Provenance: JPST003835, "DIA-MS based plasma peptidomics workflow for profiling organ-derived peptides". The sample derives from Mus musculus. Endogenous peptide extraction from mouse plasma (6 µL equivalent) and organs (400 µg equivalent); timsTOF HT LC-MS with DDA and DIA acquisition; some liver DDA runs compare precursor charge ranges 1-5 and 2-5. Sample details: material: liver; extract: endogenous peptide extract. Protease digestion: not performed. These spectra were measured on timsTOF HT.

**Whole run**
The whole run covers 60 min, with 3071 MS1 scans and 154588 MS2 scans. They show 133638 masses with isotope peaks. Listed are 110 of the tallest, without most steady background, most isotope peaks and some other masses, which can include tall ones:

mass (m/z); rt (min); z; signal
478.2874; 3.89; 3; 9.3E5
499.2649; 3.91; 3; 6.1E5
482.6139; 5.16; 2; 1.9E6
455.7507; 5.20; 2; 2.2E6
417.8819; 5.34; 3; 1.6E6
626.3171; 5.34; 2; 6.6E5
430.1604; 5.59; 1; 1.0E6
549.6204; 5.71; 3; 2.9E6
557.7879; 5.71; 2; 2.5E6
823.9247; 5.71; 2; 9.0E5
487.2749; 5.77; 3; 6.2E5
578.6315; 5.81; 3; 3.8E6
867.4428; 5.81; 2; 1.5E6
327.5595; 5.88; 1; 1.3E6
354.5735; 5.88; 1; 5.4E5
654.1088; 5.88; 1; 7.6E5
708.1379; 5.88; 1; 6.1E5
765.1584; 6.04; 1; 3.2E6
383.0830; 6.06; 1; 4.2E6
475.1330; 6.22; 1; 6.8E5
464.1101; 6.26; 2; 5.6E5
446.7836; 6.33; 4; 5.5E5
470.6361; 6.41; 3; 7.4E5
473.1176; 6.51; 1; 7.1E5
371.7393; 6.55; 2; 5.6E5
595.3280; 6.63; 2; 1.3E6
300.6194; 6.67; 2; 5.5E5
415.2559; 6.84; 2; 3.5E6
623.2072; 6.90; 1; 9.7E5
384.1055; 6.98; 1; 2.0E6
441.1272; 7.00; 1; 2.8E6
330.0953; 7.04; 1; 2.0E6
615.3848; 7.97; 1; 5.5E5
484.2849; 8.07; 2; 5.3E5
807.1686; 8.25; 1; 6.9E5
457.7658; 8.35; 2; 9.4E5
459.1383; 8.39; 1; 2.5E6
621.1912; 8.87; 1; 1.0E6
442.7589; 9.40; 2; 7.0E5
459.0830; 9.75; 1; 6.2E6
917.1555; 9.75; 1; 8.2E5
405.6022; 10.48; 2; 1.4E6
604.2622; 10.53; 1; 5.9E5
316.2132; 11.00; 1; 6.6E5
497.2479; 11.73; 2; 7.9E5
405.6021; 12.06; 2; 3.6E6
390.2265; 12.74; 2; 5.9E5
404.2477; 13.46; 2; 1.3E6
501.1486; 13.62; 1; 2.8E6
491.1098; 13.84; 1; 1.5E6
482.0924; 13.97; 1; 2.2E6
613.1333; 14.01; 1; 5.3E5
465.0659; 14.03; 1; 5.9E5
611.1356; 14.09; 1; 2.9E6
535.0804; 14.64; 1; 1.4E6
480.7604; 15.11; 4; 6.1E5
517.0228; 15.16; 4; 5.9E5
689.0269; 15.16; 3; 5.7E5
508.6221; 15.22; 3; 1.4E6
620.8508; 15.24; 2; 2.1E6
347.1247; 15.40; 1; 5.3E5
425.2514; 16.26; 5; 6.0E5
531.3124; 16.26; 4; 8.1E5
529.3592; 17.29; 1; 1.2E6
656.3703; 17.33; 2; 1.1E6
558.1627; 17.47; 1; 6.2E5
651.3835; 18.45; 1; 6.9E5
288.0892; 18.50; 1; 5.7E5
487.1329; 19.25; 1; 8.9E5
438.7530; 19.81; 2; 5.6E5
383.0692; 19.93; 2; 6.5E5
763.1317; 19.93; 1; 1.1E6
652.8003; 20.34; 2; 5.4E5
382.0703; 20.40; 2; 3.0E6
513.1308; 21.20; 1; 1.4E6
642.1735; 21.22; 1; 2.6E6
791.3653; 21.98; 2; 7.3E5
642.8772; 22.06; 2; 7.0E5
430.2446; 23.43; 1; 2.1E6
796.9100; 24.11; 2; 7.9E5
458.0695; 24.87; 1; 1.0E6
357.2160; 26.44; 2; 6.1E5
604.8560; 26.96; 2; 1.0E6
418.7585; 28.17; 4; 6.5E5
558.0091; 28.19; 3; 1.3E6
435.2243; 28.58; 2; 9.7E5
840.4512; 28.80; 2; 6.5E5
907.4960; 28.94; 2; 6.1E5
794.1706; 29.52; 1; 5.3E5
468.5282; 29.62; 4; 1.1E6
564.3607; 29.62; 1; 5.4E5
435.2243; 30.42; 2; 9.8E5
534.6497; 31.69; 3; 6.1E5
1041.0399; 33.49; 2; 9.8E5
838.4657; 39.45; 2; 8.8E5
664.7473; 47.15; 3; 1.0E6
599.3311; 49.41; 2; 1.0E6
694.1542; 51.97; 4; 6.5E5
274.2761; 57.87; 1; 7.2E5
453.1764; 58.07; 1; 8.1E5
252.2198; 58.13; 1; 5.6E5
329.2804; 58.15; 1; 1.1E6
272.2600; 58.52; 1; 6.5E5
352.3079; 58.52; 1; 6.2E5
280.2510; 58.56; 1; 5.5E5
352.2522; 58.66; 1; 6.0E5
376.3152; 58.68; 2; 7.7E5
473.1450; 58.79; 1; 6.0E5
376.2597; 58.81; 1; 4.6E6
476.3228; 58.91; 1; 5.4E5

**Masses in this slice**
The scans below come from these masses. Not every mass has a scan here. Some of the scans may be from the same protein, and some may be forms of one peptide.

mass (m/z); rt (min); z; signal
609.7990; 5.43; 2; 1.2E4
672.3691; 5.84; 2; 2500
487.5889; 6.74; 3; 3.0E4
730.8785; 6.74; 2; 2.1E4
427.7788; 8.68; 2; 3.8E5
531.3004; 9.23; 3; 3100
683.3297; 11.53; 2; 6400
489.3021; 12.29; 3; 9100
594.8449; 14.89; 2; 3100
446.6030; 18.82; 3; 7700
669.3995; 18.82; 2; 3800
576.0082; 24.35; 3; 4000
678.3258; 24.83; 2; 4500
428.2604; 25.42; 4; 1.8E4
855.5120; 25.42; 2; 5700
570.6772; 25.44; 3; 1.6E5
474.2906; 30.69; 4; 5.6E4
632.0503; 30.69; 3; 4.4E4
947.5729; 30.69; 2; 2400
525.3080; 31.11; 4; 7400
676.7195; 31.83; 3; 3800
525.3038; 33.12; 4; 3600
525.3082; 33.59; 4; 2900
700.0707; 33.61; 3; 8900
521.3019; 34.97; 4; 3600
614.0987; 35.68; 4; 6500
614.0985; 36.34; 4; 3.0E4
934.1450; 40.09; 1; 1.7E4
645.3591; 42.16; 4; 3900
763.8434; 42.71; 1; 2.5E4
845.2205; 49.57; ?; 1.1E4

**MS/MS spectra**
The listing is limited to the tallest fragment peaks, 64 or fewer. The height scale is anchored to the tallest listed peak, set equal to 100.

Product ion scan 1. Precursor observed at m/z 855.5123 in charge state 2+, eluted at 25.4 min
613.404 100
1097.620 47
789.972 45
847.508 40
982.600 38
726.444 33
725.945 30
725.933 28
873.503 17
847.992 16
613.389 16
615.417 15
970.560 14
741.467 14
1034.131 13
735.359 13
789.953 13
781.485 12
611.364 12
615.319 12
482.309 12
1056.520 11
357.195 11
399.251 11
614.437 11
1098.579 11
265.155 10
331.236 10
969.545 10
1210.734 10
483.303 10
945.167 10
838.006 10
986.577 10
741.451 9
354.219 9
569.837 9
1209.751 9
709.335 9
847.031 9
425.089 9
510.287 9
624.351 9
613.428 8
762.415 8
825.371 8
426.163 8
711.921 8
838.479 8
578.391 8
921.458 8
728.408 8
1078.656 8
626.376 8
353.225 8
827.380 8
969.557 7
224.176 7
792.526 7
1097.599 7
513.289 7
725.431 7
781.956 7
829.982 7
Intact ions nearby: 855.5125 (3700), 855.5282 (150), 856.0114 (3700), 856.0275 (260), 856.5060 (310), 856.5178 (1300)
Candidate peptides:
#1 MKLQNLQLQPGKAKL 99%
From: Sterol carrier protein 2 (Scp2, P32020)
Fragment assignments: 331.236 y3; 482.309 internal PGKAK; 613.404 y6; 615.319 b5; 725.945 y13²⁺; 726.444 y13²⁺ isotope; 728.408 b6; 741.467 y7; 781.485 y14-NH3²⁺; 789.953 b14²⁺; 969.557 b8; 982.600 y9; 1078.656 y10-NH3; 1097.620 b9; 1209.751 y11

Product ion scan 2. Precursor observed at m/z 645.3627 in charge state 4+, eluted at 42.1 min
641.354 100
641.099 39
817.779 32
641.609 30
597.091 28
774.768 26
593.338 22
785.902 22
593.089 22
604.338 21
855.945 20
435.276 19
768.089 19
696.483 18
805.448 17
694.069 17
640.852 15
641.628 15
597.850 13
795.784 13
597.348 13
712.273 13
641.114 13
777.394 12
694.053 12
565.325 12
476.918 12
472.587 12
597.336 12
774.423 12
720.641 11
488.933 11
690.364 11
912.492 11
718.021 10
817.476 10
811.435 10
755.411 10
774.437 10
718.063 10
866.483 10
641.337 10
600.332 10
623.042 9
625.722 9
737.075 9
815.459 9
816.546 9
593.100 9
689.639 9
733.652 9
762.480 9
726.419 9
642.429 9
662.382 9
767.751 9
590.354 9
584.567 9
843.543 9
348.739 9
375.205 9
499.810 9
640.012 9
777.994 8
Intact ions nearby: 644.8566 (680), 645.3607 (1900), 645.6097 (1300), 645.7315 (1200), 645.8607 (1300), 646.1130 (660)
Candidate peptides:
#1 KEIEKKLEEEGEQFVKKIGGIF 60%
#2 none of these 40%
From: Sterol carrier protein 2 (Scp2, P32020), if the peptide is right
Fragment assignments: 375.205 y4-H2O; 435.276 b7²⁺; 640.852 precursor-H2O⁴⁺; 641.099 precursor-NH3⁴⁺; 641.354 precursor-NH3⁴⁺ isotope; 641.609 precursor-NH3⁴⁺ 2nd isotope; 762.480 y7; 774.423 y20³⁺; 777.394 b13-NH3²⁺; 785.902 b13²⁺

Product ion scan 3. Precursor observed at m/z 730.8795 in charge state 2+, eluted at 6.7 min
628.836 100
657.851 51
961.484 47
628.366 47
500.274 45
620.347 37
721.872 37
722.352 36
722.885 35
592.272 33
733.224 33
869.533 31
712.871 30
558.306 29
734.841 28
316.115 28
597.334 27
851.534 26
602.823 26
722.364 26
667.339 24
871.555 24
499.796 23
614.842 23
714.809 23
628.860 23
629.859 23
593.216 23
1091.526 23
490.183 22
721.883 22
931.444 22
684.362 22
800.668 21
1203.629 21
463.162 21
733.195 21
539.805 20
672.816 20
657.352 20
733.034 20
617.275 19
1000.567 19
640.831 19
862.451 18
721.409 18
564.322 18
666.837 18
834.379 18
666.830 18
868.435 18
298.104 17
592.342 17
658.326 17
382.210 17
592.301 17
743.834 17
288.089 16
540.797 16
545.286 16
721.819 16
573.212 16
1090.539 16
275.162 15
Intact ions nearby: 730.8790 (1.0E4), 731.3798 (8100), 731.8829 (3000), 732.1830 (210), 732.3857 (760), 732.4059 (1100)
Candidate peptides:
#1 KEIEKKLEEEGE 99%
From: Sterol carrier protein 2 (Scp2, P32020)
Fragment assignments: 316.115 y3-H2O; 463.162 y4; 499.796 b8²⁺; 500.274 b4; 564.322 b9²⁺; 628.366 b5; 628.836 b10²⁺; 657.352 b11²⁺; 658.326 y11-NH3²⁺; 666.830 y11²⁺; 721.872 precursor-H2O²⁺; 722.364 precursor-NH3²⁺; 851.534 b7-H2O; 869.533 b7; 961.484 y8; 1090.539 y9; 1203.629 y10

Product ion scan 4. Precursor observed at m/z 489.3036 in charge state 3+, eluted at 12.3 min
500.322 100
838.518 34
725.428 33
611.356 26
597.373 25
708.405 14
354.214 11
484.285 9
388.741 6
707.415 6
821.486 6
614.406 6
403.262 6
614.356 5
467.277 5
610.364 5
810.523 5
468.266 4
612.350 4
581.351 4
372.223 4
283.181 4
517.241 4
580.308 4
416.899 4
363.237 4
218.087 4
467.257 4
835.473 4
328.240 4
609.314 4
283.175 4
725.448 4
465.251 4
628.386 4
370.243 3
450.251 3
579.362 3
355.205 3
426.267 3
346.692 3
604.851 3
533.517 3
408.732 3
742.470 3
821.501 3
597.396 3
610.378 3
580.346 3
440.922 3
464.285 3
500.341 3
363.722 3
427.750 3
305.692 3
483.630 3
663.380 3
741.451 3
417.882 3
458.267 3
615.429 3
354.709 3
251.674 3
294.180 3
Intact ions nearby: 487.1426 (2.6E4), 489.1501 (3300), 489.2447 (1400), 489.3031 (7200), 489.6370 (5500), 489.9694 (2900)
Candidate peptides:
#1 KLQNLQLQPGKAK 99%
From: Sterol carrier protein 2 (Scp2, P32020)
Fragment assignments: 283.175 internal PGK; 354.214 b6-H2O²⁺; 354.709 b6-NH3²⁺; 370.243 b3; 403.262 y4; 467.257 b4-NH3; 483.630 precursor-NH3³⁺; 484.285 b4; 500.322 y5; 579.362 b5-H2O; 580.346 b5-NH3; 597.373 b5; 611.356 y6-NH3; 628.386 y6; 707.415 b6-H2O; 708.405 b6-NH3; 725.428 b6; 741.451 y7; 810.523 a7; 821.486 b7-NH3; 838.518 b7

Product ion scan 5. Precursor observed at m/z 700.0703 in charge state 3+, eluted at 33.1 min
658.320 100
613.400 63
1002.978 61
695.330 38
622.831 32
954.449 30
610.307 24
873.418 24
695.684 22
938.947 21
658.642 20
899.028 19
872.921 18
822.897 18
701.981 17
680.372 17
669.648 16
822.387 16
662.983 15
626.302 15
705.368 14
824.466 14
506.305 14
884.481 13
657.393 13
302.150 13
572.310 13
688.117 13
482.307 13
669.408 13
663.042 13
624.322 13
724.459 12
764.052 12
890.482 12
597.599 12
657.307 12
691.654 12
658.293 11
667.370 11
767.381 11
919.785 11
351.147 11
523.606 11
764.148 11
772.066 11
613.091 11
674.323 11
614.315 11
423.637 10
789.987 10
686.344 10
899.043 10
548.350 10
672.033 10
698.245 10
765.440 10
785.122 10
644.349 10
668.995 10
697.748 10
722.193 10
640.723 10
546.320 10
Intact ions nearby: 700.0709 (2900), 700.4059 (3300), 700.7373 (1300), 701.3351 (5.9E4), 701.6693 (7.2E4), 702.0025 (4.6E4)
Candidate peptides:
#1 MGLAM[+15.9949]KLQNLQLQPGKAKL 90%
From: Sterol carrier protein 2 (Scp2, P32020)
Fragment assignments: 302.150 b3; 548.350 y10²⁺; 613.400 y6; 614.315 b11-NH3²⁺; 622.831 b11²⁺; 669.408 y12²⁺; 789.987 y14²⁺; 884.481 b16²⁺; 899.028 y16²⁺

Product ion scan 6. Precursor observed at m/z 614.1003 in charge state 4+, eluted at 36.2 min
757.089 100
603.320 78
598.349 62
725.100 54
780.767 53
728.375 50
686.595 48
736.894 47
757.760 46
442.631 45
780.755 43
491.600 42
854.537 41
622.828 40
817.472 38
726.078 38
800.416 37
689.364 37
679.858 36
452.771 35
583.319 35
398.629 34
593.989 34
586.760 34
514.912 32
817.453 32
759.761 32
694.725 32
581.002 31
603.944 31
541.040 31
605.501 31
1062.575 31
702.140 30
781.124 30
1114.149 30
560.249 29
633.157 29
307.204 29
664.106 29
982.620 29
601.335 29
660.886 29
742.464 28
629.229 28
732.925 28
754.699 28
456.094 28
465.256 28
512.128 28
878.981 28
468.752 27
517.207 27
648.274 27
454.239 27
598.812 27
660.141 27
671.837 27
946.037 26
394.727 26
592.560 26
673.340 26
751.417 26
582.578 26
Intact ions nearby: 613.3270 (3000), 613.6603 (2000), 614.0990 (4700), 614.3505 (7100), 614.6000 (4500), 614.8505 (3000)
Candidate peptides:
#1 IAGNM[+15.9949]GLAMKLQNLQLQPGKAKL 75%
#2 IAGNMGLAM[+15.9949]KLQNLQLQPGKAKL 15%
Localization is not certain.
From: Sterol carrier protein 2 (Scp2, P32020)
Fragment assignments (top candidate): 307.204 y6²⁺; 560.249 b6; 622.828 b12²⁺; 660.886 y12-NH3²⁺; 673.340 b7; 679.858 b13²⁺; 757.089 y21³⁺; 780.767 y22³⁺; 800.416 b15²⁺; 854.537 y8; 982.620 y9

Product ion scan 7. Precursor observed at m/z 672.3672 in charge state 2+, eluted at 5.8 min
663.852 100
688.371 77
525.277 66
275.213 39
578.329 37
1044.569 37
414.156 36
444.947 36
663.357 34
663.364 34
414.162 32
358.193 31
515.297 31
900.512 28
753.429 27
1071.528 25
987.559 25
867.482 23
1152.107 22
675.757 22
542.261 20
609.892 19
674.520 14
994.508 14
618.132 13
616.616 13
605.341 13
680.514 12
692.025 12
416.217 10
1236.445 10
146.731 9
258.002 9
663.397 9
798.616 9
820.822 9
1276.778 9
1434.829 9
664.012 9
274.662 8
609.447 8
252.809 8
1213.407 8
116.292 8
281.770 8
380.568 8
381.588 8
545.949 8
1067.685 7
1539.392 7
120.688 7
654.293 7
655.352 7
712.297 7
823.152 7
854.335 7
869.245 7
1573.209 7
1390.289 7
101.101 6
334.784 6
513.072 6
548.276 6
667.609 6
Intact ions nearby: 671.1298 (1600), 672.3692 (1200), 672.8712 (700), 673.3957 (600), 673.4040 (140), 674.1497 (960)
Candidate peptides:
#1 NGKGSVLPNSDKK 98%
From: Sterol carrier protein 2 (Scp2, P32020)
Fragment assignments: 275.213 y2; 525.277 b6-H2O; 542.261 internal PNSDK; 578.329 y11-NH3²⁺; 663.364 precursor-H2O²⁺; 663.852 precursor-NH3²⁺; 688.371 y6; 753.429 b8; 867.482 b9; 900.512 y8; 987.559 y9; 1044.569 y10

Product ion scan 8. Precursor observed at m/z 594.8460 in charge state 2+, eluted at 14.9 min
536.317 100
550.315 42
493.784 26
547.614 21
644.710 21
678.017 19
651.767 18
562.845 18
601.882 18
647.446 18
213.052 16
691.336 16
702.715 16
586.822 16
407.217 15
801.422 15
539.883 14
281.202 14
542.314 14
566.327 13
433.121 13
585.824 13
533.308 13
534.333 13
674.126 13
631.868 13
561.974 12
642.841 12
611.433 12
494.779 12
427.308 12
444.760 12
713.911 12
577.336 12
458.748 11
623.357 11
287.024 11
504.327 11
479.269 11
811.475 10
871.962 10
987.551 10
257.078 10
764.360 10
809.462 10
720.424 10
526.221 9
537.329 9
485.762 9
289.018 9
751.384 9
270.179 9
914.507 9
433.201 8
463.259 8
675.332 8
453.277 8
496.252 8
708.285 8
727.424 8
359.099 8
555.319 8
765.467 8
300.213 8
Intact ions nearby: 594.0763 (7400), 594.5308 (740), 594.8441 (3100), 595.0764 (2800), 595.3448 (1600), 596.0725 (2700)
Candidate peptides:
#1 GKLKIAGNM[+15.9949]GLA 90%
From: Sterol carrier protein 2 (Scp2, P32020)
Fragment assignments: 281.202 b3-H2O; 427.308 b4; 493.784 b10²⁺; 550.315 b11²⁺; 562.845 precursor-CH4SO²⁺; 566.327 y11²⁺; 611.433 b6; 765.467 b8-NH3

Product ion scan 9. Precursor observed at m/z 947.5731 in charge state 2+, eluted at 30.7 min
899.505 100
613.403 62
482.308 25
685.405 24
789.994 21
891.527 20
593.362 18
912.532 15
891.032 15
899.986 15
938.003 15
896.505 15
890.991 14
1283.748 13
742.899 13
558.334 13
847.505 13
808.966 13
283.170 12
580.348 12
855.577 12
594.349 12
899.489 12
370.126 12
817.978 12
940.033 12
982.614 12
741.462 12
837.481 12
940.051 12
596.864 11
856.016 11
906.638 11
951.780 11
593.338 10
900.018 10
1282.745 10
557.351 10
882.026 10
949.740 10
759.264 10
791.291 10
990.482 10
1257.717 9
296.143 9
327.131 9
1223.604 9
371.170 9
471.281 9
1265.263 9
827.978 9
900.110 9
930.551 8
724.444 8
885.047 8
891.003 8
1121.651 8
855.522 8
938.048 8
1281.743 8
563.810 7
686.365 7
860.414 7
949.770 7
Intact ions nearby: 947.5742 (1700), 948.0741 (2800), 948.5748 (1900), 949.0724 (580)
Relative to scan 1, the neutral mass is about 184.12 Da heavier. Shared peaks include that scan's y6, y7 and y9. Shifted by that mass, divided by the ion's charge: scan 1's b6 to 912.532 (b8 here), b9 to 1281.743 (b11 here), b14²⁺ to 882.026 (b16²⁺ here).
Candidate peptides:
#1 LAMKLQNLQLQPGKAKL 99%
From: Sterol carrier protein 2 (Scp2, P32020)
Fragment assignments: 482.308 internal PGKAK; 557.351 b5; 596.864 y11-NH3²⁺; 613.403 y6; 685.405 b6; 724.444 y7-NH3; 741.462 y7; 789.994 y14²⁺; 808.966 b15-H2O²⁺; 817.978 b15²⁺; 855.522 y15²⁺; 882.026 b16²⁺; 891.032 y16²⁺; 891.527 y16²⁺ isotope; 912.532 b8; 982.614 y9; 1281.743 b11; 1282.745 b11 isotope; 1283.748 b11 2nd isotope

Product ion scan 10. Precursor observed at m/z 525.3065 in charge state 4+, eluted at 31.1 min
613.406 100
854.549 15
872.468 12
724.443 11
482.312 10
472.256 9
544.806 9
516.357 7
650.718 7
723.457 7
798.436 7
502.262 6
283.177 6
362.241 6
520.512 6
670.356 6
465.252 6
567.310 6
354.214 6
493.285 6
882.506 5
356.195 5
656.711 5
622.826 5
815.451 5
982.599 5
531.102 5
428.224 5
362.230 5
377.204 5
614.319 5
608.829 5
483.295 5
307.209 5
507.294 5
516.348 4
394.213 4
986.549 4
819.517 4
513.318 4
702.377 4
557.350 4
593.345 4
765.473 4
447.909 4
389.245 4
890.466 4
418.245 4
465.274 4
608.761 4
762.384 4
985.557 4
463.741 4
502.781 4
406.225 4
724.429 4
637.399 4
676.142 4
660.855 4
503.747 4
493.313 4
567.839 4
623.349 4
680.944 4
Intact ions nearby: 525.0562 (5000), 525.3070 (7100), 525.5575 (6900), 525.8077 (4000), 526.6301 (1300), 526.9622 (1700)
Candidate peptides:
#1 MGLAM[+15.9949]KLQNLQLQPGKAKL 60%
#2 M[+15.9949]GLAMKLQNLQLQPGKAKL 30%
Localization is not certain.
From: Sterol carrier protein 2 (Scp2, P32020)
Fragment assignments (top candidate): 283.177 internal PGK; 307.209 y6²⁺; 354.214 internal PGKA; 356.195 internal LQN; 482.312 internal PGKAK; 483.295 y9-NH3²⁺; 502.262 b9²⁺; 516.348 y5; 613.406 y6; 614.319 b11-NH3²⁺; 622.826 b11²⁺; 670.356 b12-H2O²⁺; 724.429 y7-NH3; 854.549 y8; 982.599 y9

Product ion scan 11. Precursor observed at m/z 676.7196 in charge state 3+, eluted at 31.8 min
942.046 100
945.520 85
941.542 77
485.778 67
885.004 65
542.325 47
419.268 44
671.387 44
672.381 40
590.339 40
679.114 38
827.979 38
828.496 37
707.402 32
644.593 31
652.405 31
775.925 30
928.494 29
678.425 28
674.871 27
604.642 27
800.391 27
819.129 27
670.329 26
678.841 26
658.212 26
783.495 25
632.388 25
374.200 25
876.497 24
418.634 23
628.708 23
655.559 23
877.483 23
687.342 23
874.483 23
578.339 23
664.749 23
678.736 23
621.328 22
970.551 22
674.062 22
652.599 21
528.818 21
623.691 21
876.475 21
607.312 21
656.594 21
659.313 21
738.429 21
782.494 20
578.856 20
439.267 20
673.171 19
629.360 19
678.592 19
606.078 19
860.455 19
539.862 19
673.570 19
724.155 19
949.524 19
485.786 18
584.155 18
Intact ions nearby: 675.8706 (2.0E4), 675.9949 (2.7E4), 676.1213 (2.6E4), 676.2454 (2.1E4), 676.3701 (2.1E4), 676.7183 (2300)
Candidate peptides:
#1 GKLKIAGNMGLAMKLQNLQ 90%
From: Sterol carrier protein 2 (Scp2, P32020)
Fragment assignments: 374.200 y3; 485.778 b10²⁺; 542.325 b11²⁺; 707.402 b14²⁺; 782.494 b8; 827.979 b16²⁺; 874.483 y7; 876.497 b17-NH3²⁺; 885.004 b17²⁺; 928.494 y8-NH3; 941.542 b18²⁺; 942.046 b18²⁺ isotope; 945.520 y8; 970.551 b10

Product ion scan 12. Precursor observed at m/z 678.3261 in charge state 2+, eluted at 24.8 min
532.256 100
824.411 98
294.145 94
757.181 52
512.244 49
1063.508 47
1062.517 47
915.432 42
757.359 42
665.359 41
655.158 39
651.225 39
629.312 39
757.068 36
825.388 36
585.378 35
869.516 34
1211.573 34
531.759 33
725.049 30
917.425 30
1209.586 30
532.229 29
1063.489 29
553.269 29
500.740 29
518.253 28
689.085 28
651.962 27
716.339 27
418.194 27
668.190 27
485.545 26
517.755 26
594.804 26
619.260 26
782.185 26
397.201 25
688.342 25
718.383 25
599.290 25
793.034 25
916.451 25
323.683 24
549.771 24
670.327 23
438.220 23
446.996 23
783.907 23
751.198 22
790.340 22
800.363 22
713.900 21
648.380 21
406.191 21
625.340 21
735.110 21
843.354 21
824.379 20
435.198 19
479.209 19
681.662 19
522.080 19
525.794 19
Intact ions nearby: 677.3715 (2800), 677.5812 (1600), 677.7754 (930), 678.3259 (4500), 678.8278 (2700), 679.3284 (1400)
Candidate peptides:
#1 TGKMNPQSAFFQ 99%
From: Sterol carrier protein 2 (Scp2, P32020)
Fragment assignments: 294.145 y2; 512.244 y4; 531.759 b10²⁺; 532.256 b5; 599.290 y5; 629.312 b6; 757.359 b7; 824.379 y7; 915.432 b9; 1062.517 b10; 1209.586 b11

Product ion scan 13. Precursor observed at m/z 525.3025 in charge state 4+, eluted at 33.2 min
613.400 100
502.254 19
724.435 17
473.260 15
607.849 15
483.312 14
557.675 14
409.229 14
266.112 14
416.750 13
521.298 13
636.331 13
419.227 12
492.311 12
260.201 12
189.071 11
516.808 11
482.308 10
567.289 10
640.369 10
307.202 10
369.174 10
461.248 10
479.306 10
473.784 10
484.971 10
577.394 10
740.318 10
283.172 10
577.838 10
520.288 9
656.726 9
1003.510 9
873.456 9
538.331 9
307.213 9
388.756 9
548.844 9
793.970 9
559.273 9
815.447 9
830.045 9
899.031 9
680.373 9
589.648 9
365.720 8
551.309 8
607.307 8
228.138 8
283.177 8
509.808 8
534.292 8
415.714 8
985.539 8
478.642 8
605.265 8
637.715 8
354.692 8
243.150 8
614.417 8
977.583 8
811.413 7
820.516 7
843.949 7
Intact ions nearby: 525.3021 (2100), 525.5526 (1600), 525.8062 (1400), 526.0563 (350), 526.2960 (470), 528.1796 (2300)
Candidate peptides:
#1 MGLAM[+15.9949]KLQNLQLQPGKAKL 85%
#2 none of these 15%
From: Sterol carrier protein 2 (Scp2, P32020)
Fragment assignments: 189.071 b2; 260.201 y2; 283.177 internal PGK; 307.202 y6²⁺; 482.308 internal PGKAK; 502.254 b9²⁺; 613.400 y6; 724.435 y7-NH3; 899.031 y16²⁺; 1003.510 b9

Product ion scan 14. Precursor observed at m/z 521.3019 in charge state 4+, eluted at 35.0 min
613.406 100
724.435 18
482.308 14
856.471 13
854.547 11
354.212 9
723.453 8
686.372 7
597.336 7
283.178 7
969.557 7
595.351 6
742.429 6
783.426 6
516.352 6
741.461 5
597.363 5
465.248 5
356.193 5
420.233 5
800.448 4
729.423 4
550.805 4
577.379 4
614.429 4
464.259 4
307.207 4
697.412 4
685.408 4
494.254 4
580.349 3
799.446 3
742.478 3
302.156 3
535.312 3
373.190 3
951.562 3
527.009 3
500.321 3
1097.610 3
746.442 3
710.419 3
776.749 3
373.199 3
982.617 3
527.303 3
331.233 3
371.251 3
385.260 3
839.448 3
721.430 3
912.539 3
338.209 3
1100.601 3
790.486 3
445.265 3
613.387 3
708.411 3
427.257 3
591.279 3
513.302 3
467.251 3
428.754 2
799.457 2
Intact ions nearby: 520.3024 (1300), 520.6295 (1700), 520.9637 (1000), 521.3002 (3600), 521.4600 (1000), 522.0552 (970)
Compared with scan 13, the neutral mass is about 16.00 Da lighter. The peaks in common include scan 13's y6 and y6²⁺. Moved by the same mass, divided by the ion's charge: that scan's b9²⁺ to 494.254.
Candidate peptides:
#1 MGLAMKLQNLQLQPGKAKL 99%
From: Sterol carrier protein 2 (Scp2, P32020)
Fragment assignments: 283.178 internal PGK; 302.156 b3; 307.207 y6²⁺; 331.233 y3; 354.212 internal PGKA; 356.193 internal LQN; 373.190 b4; 385.260 internal GKAK; 482.308 internal PGKAK; 494.254 b9²⁺; 516.352 y5; 550.805 b10²⁺; 613.406 y6; 724.435 y7-NH3; 741.461 y7; 854.547 y8; 982.617 y9; 1100.601 b10

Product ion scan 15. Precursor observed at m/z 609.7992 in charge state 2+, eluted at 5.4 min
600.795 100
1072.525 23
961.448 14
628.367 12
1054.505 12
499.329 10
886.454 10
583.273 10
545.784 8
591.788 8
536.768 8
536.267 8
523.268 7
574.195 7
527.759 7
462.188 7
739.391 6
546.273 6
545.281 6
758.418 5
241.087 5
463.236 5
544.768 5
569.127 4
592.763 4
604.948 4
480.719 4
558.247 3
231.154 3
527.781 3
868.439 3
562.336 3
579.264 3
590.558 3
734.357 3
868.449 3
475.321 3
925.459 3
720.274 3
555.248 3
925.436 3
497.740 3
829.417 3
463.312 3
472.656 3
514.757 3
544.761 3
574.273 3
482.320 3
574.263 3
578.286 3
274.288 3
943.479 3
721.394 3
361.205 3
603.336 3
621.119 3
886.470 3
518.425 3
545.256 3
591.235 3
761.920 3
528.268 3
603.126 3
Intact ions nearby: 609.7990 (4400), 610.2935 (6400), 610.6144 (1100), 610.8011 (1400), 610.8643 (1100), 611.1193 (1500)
Candidate peptides:
#1 EKKLEEEGEQ 99%
From: Sterol carrier protein 2 (Scp2, P32020)
Fragment assignments: 462.188 y4; 463.236 b8-H2O²⁺; 499.329 b4; 527.759 b9-H2O²⁺; 536.267 y9-H2O²⁺; 536.768 b9²⁺; 545.281 y9²⁺; 545.784 y9²⁺ isotope; 574.195 y5-NH3; 591.235 y5; 600.795 precursor-H2O²⁺; 628.367 b5; 720.274 y6; 739.391 b6-H2O; 868.439 b7-H2O; 886.454 b7; 925.459 b8-H2O; 943.479 b8; 961.448 y8; 1054.505 b9-H2O; 1072.525 b9

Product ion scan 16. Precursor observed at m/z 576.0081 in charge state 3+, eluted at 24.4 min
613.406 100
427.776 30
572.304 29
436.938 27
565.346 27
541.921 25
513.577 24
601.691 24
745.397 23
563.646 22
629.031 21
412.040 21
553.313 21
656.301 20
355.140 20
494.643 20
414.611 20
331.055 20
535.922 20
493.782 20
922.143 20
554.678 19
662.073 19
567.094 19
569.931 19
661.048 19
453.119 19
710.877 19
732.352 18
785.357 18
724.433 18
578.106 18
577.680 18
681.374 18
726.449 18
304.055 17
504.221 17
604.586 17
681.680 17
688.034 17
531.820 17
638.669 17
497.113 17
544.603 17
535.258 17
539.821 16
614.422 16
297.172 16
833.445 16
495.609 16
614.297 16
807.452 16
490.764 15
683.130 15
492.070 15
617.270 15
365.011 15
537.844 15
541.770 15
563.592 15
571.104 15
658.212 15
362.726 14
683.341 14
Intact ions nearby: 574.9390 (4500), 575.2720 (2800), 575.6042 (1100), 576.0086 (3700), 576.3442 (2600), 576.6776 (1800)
Candidate peptides:
#1 M[+15.9949]KLQNLQLQPGKAKL 60%
#2 none of these 40%
From: Sterol carrier protein 2 (Scp2, P32020), if the peptide is right
Fragment assignments: 362.726 y7-NH3²⁺; 427.776 y8²⁺; 554.678 precursor-CH4SO³⁺; 613.406 y6; 614.297 b5-NH3; 724.433 y7-NH3

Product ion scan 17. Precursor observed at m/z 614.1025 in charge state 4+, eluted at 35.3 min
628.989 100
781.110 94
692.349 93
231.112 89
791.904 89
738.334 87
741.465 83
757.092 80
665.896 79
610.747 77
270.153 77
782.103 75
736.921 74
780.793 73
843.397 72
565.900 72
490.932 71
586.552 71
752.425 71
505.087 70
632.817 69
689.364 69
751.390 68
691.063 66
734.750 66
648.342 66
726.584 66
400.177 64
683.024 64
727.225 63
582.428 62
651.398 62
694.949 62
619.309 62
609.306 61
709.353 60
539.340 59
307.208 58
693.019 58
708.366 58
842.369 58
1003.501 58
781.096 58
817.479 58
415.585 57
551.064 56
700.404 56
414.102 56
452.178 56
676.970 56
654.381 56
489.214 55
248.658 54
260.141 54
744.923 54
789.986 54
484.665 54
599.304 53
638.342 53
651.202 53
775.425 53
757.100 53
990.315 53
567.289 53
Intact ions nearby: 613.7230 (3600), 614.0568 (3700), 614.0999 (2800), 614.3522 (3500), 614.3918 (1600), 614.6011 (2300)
Candidate peptides:
#1 IAGNMGLAM[+15.9949]KLQNLQLQPGKAKL 30%
#2 IAGNM[+15.9949]GLAMKLQNLQLQPGKAKL 25%
#3 none of these 45%
Localization is not certain.
From: Sterol carrier protein 2 (Scp2, P32020), if the peptide is right
Fragment assignments (top candidate): 307.208 y6²⁺; 741.465 y7; 757.092 y21³⁺; 789.986 y14²⁺; 791.904 b15-NH3²⁺; 1003.501 b10

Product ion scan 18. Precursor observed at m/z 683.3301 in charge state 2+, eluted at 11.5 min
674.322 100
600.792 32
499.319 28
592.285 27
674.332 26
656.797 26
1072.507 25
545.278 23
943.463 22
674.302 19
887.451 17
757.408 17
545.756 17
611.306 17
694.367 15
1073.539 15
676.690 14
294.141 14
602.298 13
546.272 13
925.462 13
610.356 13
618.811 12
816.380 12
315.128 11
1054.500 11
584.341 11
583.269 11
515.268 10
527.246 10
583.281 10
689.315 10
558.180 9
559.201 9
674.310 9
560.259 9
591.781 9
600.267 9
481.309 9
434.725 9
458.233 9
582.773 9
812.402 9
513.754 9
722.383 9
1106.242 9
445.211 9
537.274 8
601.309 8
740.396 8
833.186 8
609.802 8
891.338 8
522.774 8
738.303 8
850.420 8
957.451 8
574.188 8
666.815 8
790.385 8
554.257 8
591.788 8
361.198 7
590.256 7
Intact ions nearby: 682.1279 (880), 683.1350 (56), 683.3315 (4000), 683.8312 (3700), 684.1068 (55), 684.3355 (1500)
Relative to scan 15, the neutral mass is about 147.06 Da heavier. Recurring here: scan 15's b4, b8 and b9. Moved by the same mass, divided by the ion's charge: scan 15's y5 to 738.303 (y6 here), y9²⁺ to 618.811 (y10²⁺ here).
Candidate peptides:
#1 EKKLEEEGEQF 99%
From: Sterol carrier protein 2 (Scp2, P32020)
Fragment assignments: 294.141 y2; 315.128 internal GEQ; 434.725 b7-H2O²⁺; 481.309 b4-H2O; 499.319 b4; 545.756 y9-H2O²⁺; 591.788 b10-H2O²⁺; 592.285 b10-NH3²⁺; 600.792 b10²⁺; 609.802 y10-H2O²⁺; 610.356 b5-H2O; 618.811 y10²⁺; 674.322 precursor-H2O²⁺; 738.303 y6; 740.396 b6-NH3; 757.408 b6; 925.462 b8-H2O; 943.463 b8; 1054.500 b9-H2O; 1072.507 b9

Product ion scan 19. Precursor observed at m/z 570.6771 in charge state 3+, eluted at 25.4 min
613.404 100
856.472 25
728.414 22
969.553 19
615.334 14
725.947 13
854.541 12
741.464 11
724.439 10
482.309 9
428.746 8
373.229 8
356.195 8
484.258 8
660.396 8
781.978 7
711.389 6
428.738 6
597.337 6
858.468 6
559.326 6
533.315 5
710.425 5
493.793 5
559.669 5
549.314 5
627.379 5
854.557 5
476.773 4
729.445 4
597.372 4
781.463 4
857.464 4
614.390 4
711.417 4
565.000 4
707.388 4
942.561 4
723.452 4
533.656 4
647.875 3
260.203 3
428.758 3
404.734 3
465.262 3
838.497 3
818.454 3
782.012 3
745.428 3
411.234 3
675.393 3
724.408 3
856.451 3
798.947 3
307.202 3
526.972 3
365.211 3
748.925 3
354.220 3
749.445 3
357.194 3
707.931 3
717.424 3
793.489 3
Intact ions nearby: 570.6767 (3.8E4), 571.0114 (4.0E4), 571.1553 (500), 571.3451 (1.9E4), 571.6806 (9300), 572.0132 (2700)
Same neutral mass as scan 1, in a different charge state and at about the same time. The peaks in common include that scan's b5, b6, b8, y6, y7 and y13²⁺.
Candidate peptides:
#1 MKLQNLQLQPGKAKL 99%
From: Sterol carrier protein 2 (Scp2, P32020)
Fragment assignments: 307.202 y6²⁺; 356.195 b3-NH3; 373.229 b3; 411.234 internal QPGK; 428.738 b7²⁺; 476.773 b8-NH3²⁺; 482.309 internal PGKAK; 484.258 b4-NH3; 549.314 b9²⁺; 565.000 precursor-NH3³⁺; 613.404 y6; 615.334 b5; 711.389 b6-NH3; 717.424 y13-NH3²⁺; 724.439 y7-NH3; 725.947 y13²⁺; 728.414 b6; 741.464 y7; 781.463 b14-NH3²⁺; 854.541 y8; 856.472 b7; 969.553 b8

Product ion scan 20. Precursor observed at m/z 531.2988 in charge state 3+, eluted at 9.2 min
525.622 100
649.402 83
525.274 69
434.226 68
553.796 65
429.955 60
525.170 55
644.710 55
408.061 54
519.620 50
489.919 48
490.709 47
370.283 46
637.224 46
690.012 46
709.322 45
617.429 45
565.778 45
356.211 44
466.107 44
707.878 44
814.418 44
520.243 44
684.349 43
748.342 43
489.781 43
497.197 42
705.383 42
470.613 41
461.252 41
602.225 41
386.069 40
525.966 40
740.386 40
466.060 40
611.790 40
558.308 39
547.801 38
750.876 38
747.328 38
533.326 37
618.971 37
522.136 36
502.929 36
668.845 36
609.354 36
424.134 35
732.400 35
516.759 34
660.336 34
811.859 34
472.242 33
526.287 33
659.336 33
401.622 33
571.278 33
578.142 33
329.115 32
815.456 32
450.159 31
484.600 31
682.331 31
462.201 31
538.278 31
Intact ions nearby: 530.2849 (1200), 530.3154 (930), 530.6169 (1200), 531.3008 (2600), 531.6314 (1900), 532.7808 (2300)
Candidate peptides:
#1 KKLEEEGEQFVKK 85%
#2 none of these 15%
From: Sterol carrier protein 2 (Scp2, P32020)
Fragment assignments: 370.283 b3; 472.242 b8²⁺; 525.622 precursor-NH3³⁺; 538.278 y9-H2O²⁺; 611.790 y10²⁺; 649.402 y5; 659.336 b11²⁺; 732.400 y12²⁺; 740.386 b6-NH3; 814.418 b7

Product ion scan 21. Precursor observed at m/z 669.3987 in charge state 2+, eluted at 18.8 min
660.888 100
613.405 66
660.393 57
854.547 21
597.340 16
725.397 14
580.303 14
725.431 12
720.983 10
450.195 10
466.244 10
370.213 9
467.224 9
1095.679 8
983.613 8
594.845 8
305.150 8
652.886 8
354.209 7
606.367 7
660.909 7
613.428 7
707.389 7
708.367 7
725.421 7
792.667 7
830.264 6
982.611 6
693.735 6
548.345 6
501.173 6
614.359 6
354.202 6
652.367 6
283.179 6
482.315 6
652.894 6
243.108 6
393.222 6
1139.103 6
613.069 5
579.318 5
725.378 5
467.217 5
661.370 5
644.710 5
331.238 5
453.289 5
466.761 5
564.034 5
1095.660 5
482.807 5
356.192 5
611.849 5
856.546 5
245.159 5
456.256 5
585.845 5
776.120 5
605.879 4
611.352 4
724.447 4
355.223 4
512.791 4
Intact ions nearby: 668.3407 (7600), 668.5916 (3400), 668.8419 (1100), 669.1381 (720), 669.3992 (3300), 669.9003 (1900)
Compared with scan 19, the neutral mass is about 372.23 Da lighter. Recurring here: scan 19's y6 and y8. Shifted by that mass: that scan's b5 to 243.108 (b2 here), b6 to 356.192 (b3 here), b8 to 597.340 (b5 here).
Candidate peptides:
#1 QNLQLQPGKAKL 99%
From: Sterol carrier protein 2 (Scp2, P32020)
Fragment assignments: 243.108 b2; 283.179 internal PGK; 331.238 y3; 356.192 b3; 466.244 b4-H2O; 467.224 b4-NH3; 548.345 y10²⁺; 579.318 b5-H2O; 580.303 b5-NH3; 594.845 b11-H2O²⁺; 597.340 b5; 613.405 y6; 660.393 precursor-H2O²⁺; 660.888 precursor-NH3²⁺; 707.389 b6-H2O; 708.367 b6-NH3; 724.447 y7-NH3; 725.397 b6; 854.547 y8; 982.611 y9; 1095.679 y10

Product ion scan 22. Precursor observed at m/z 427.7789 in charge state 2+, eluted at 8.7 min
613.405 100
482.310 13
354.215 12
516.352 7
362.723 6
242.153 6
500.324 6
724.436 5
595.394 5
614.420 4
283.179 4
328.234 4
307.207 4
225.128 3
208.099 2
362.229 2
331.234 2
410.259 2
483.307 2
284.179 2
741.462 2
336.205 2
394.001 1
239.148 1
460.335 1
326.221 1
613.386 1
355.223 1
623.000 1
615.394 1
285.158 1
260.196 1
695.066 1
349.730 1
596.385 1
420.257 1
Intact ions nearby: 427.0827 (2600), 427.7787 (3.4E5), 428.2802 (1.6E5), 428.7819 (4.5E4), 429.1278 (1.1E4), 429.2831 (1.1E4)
Compared with scan 21, this peptide measures about 483.24 Da lighter. The peaks in common include scan 21's y3 and y6. Shifted by that mass: that scan's b6 to 242.153 (b2 here).
Candidate peptides:
#1 LQPGKAKL 99%
From: Sterol carrier protein 2 (Scp2, P32020)
Fragment assignments: 242.153 b2; 260.196 y2; 283.179 internal PGK; 307.207 y6²⁺; 328.234 internal KAK; 331.234 y3; 354.215 internal PGKA; 362.229 b7²⁺; 362.723 y7-NH3²⁺; 482.310 internal PGKAK; 516.352 y5; 596.385 y6-NH3; 613.405 y6; 724.436 y7-NH3; 741.462 y7

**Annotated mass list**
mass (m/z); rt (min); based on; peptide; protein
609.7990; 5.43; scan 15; EKKLEEEGEQ; Scp2
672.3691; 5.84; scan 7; NGKGSVLPNSDKK; Scp2
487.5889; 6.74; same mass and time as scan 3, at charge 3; KEIEKKLEEEGE; Scp2
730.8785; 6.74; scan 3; KEIEKKLEEEGE; Scp2
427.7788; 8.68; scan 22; LQPGKAKL; Scp2
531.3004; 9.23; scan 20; KKLEEEGEQFVKK; Scp2
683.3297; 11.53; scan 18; EKKLEEEGEQF; Scp2
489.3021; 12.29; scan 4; KLQNLQLQPGKAK; Scp2
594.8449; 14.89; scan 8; GKLKIAGNM[+15.9949]GLA; Scp2
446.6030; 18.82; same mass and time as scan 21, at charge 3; QNLQLQPGKAKL; Scp2
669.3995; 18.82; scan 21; QNLQLQPGKAKL; Scp2
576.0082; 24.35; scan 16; M[+15.9949]KLQNLQLQPGKAKL (uncertain); Scp2, if the peptide is right
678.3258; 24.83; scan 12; TGKMNPQSAFFQ; Scp2
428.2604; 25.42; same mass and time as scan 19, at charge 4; MKLQNLQLQPGKAKL; Scp2
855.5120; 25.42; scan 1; MKLQNLQLQPGKAKL; Scp2
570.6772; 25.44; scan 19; MKLQNLQLQPGKAKL; Scp2
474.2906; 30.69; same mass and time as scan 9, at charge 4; LAMKLQNLQLQPGKAKL; Scp2
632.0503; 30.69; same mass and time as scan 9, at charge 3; LAMKLQNLQLQPGKAKL; Scp2
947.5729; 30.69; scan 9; LAMKLQNLQLQPGKAKL; Scp2
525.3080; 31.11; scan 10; MGLAM[+15.9949]KLQNLQLQPGKAKL (site uncertain); Scp2
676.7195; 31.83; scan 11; GKLKIAGNMGLAMKLQNLQ; Scp2
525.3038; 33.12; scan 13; MGLAM[+15.9949]KLQNLQLQPGKAKL; Scp2
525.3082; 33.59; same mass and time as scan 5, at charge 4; MGLAM[+15.9949]KLQNLQLQPGKAKL; Scp2
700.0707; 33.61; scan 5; MGLAM[+15.9949]KLQNLQLQPGKAKL; Scp2
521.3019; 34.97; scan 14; MGLAMKLQNLQLQPGKAKL; Scp2
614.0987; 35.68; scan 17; IAGNMGLAM[+15.9949]KLQNLQLQPGKAKL (only a guess); Scp2, if the peptide is right
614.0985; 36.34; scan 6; IAGNM[+15.9949]GLAMKLQNLQLQPGKAKL (site uncertain); Scp2
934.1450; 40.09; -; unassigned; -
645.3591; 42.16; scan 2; KEIEKKLEEEGEQFVKKIGGIF (uncertain); Scp2, if the peptide is right
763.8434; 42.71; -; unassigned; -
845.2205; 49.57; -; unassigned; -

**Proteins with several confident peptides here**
- Scans 1, 3, 4, 5, 6, 7, 8, 9, 10, 11, 12, 13, 14, 15, 18, 19, 20, 21 and 22: 15 peptides of Sterol carrier protein 2 (Scp2, P32020). These scans cover residues 438-454, 480-492 and 509-547 of its 547 residues. Scans 2, 16 and 17 may belong here too.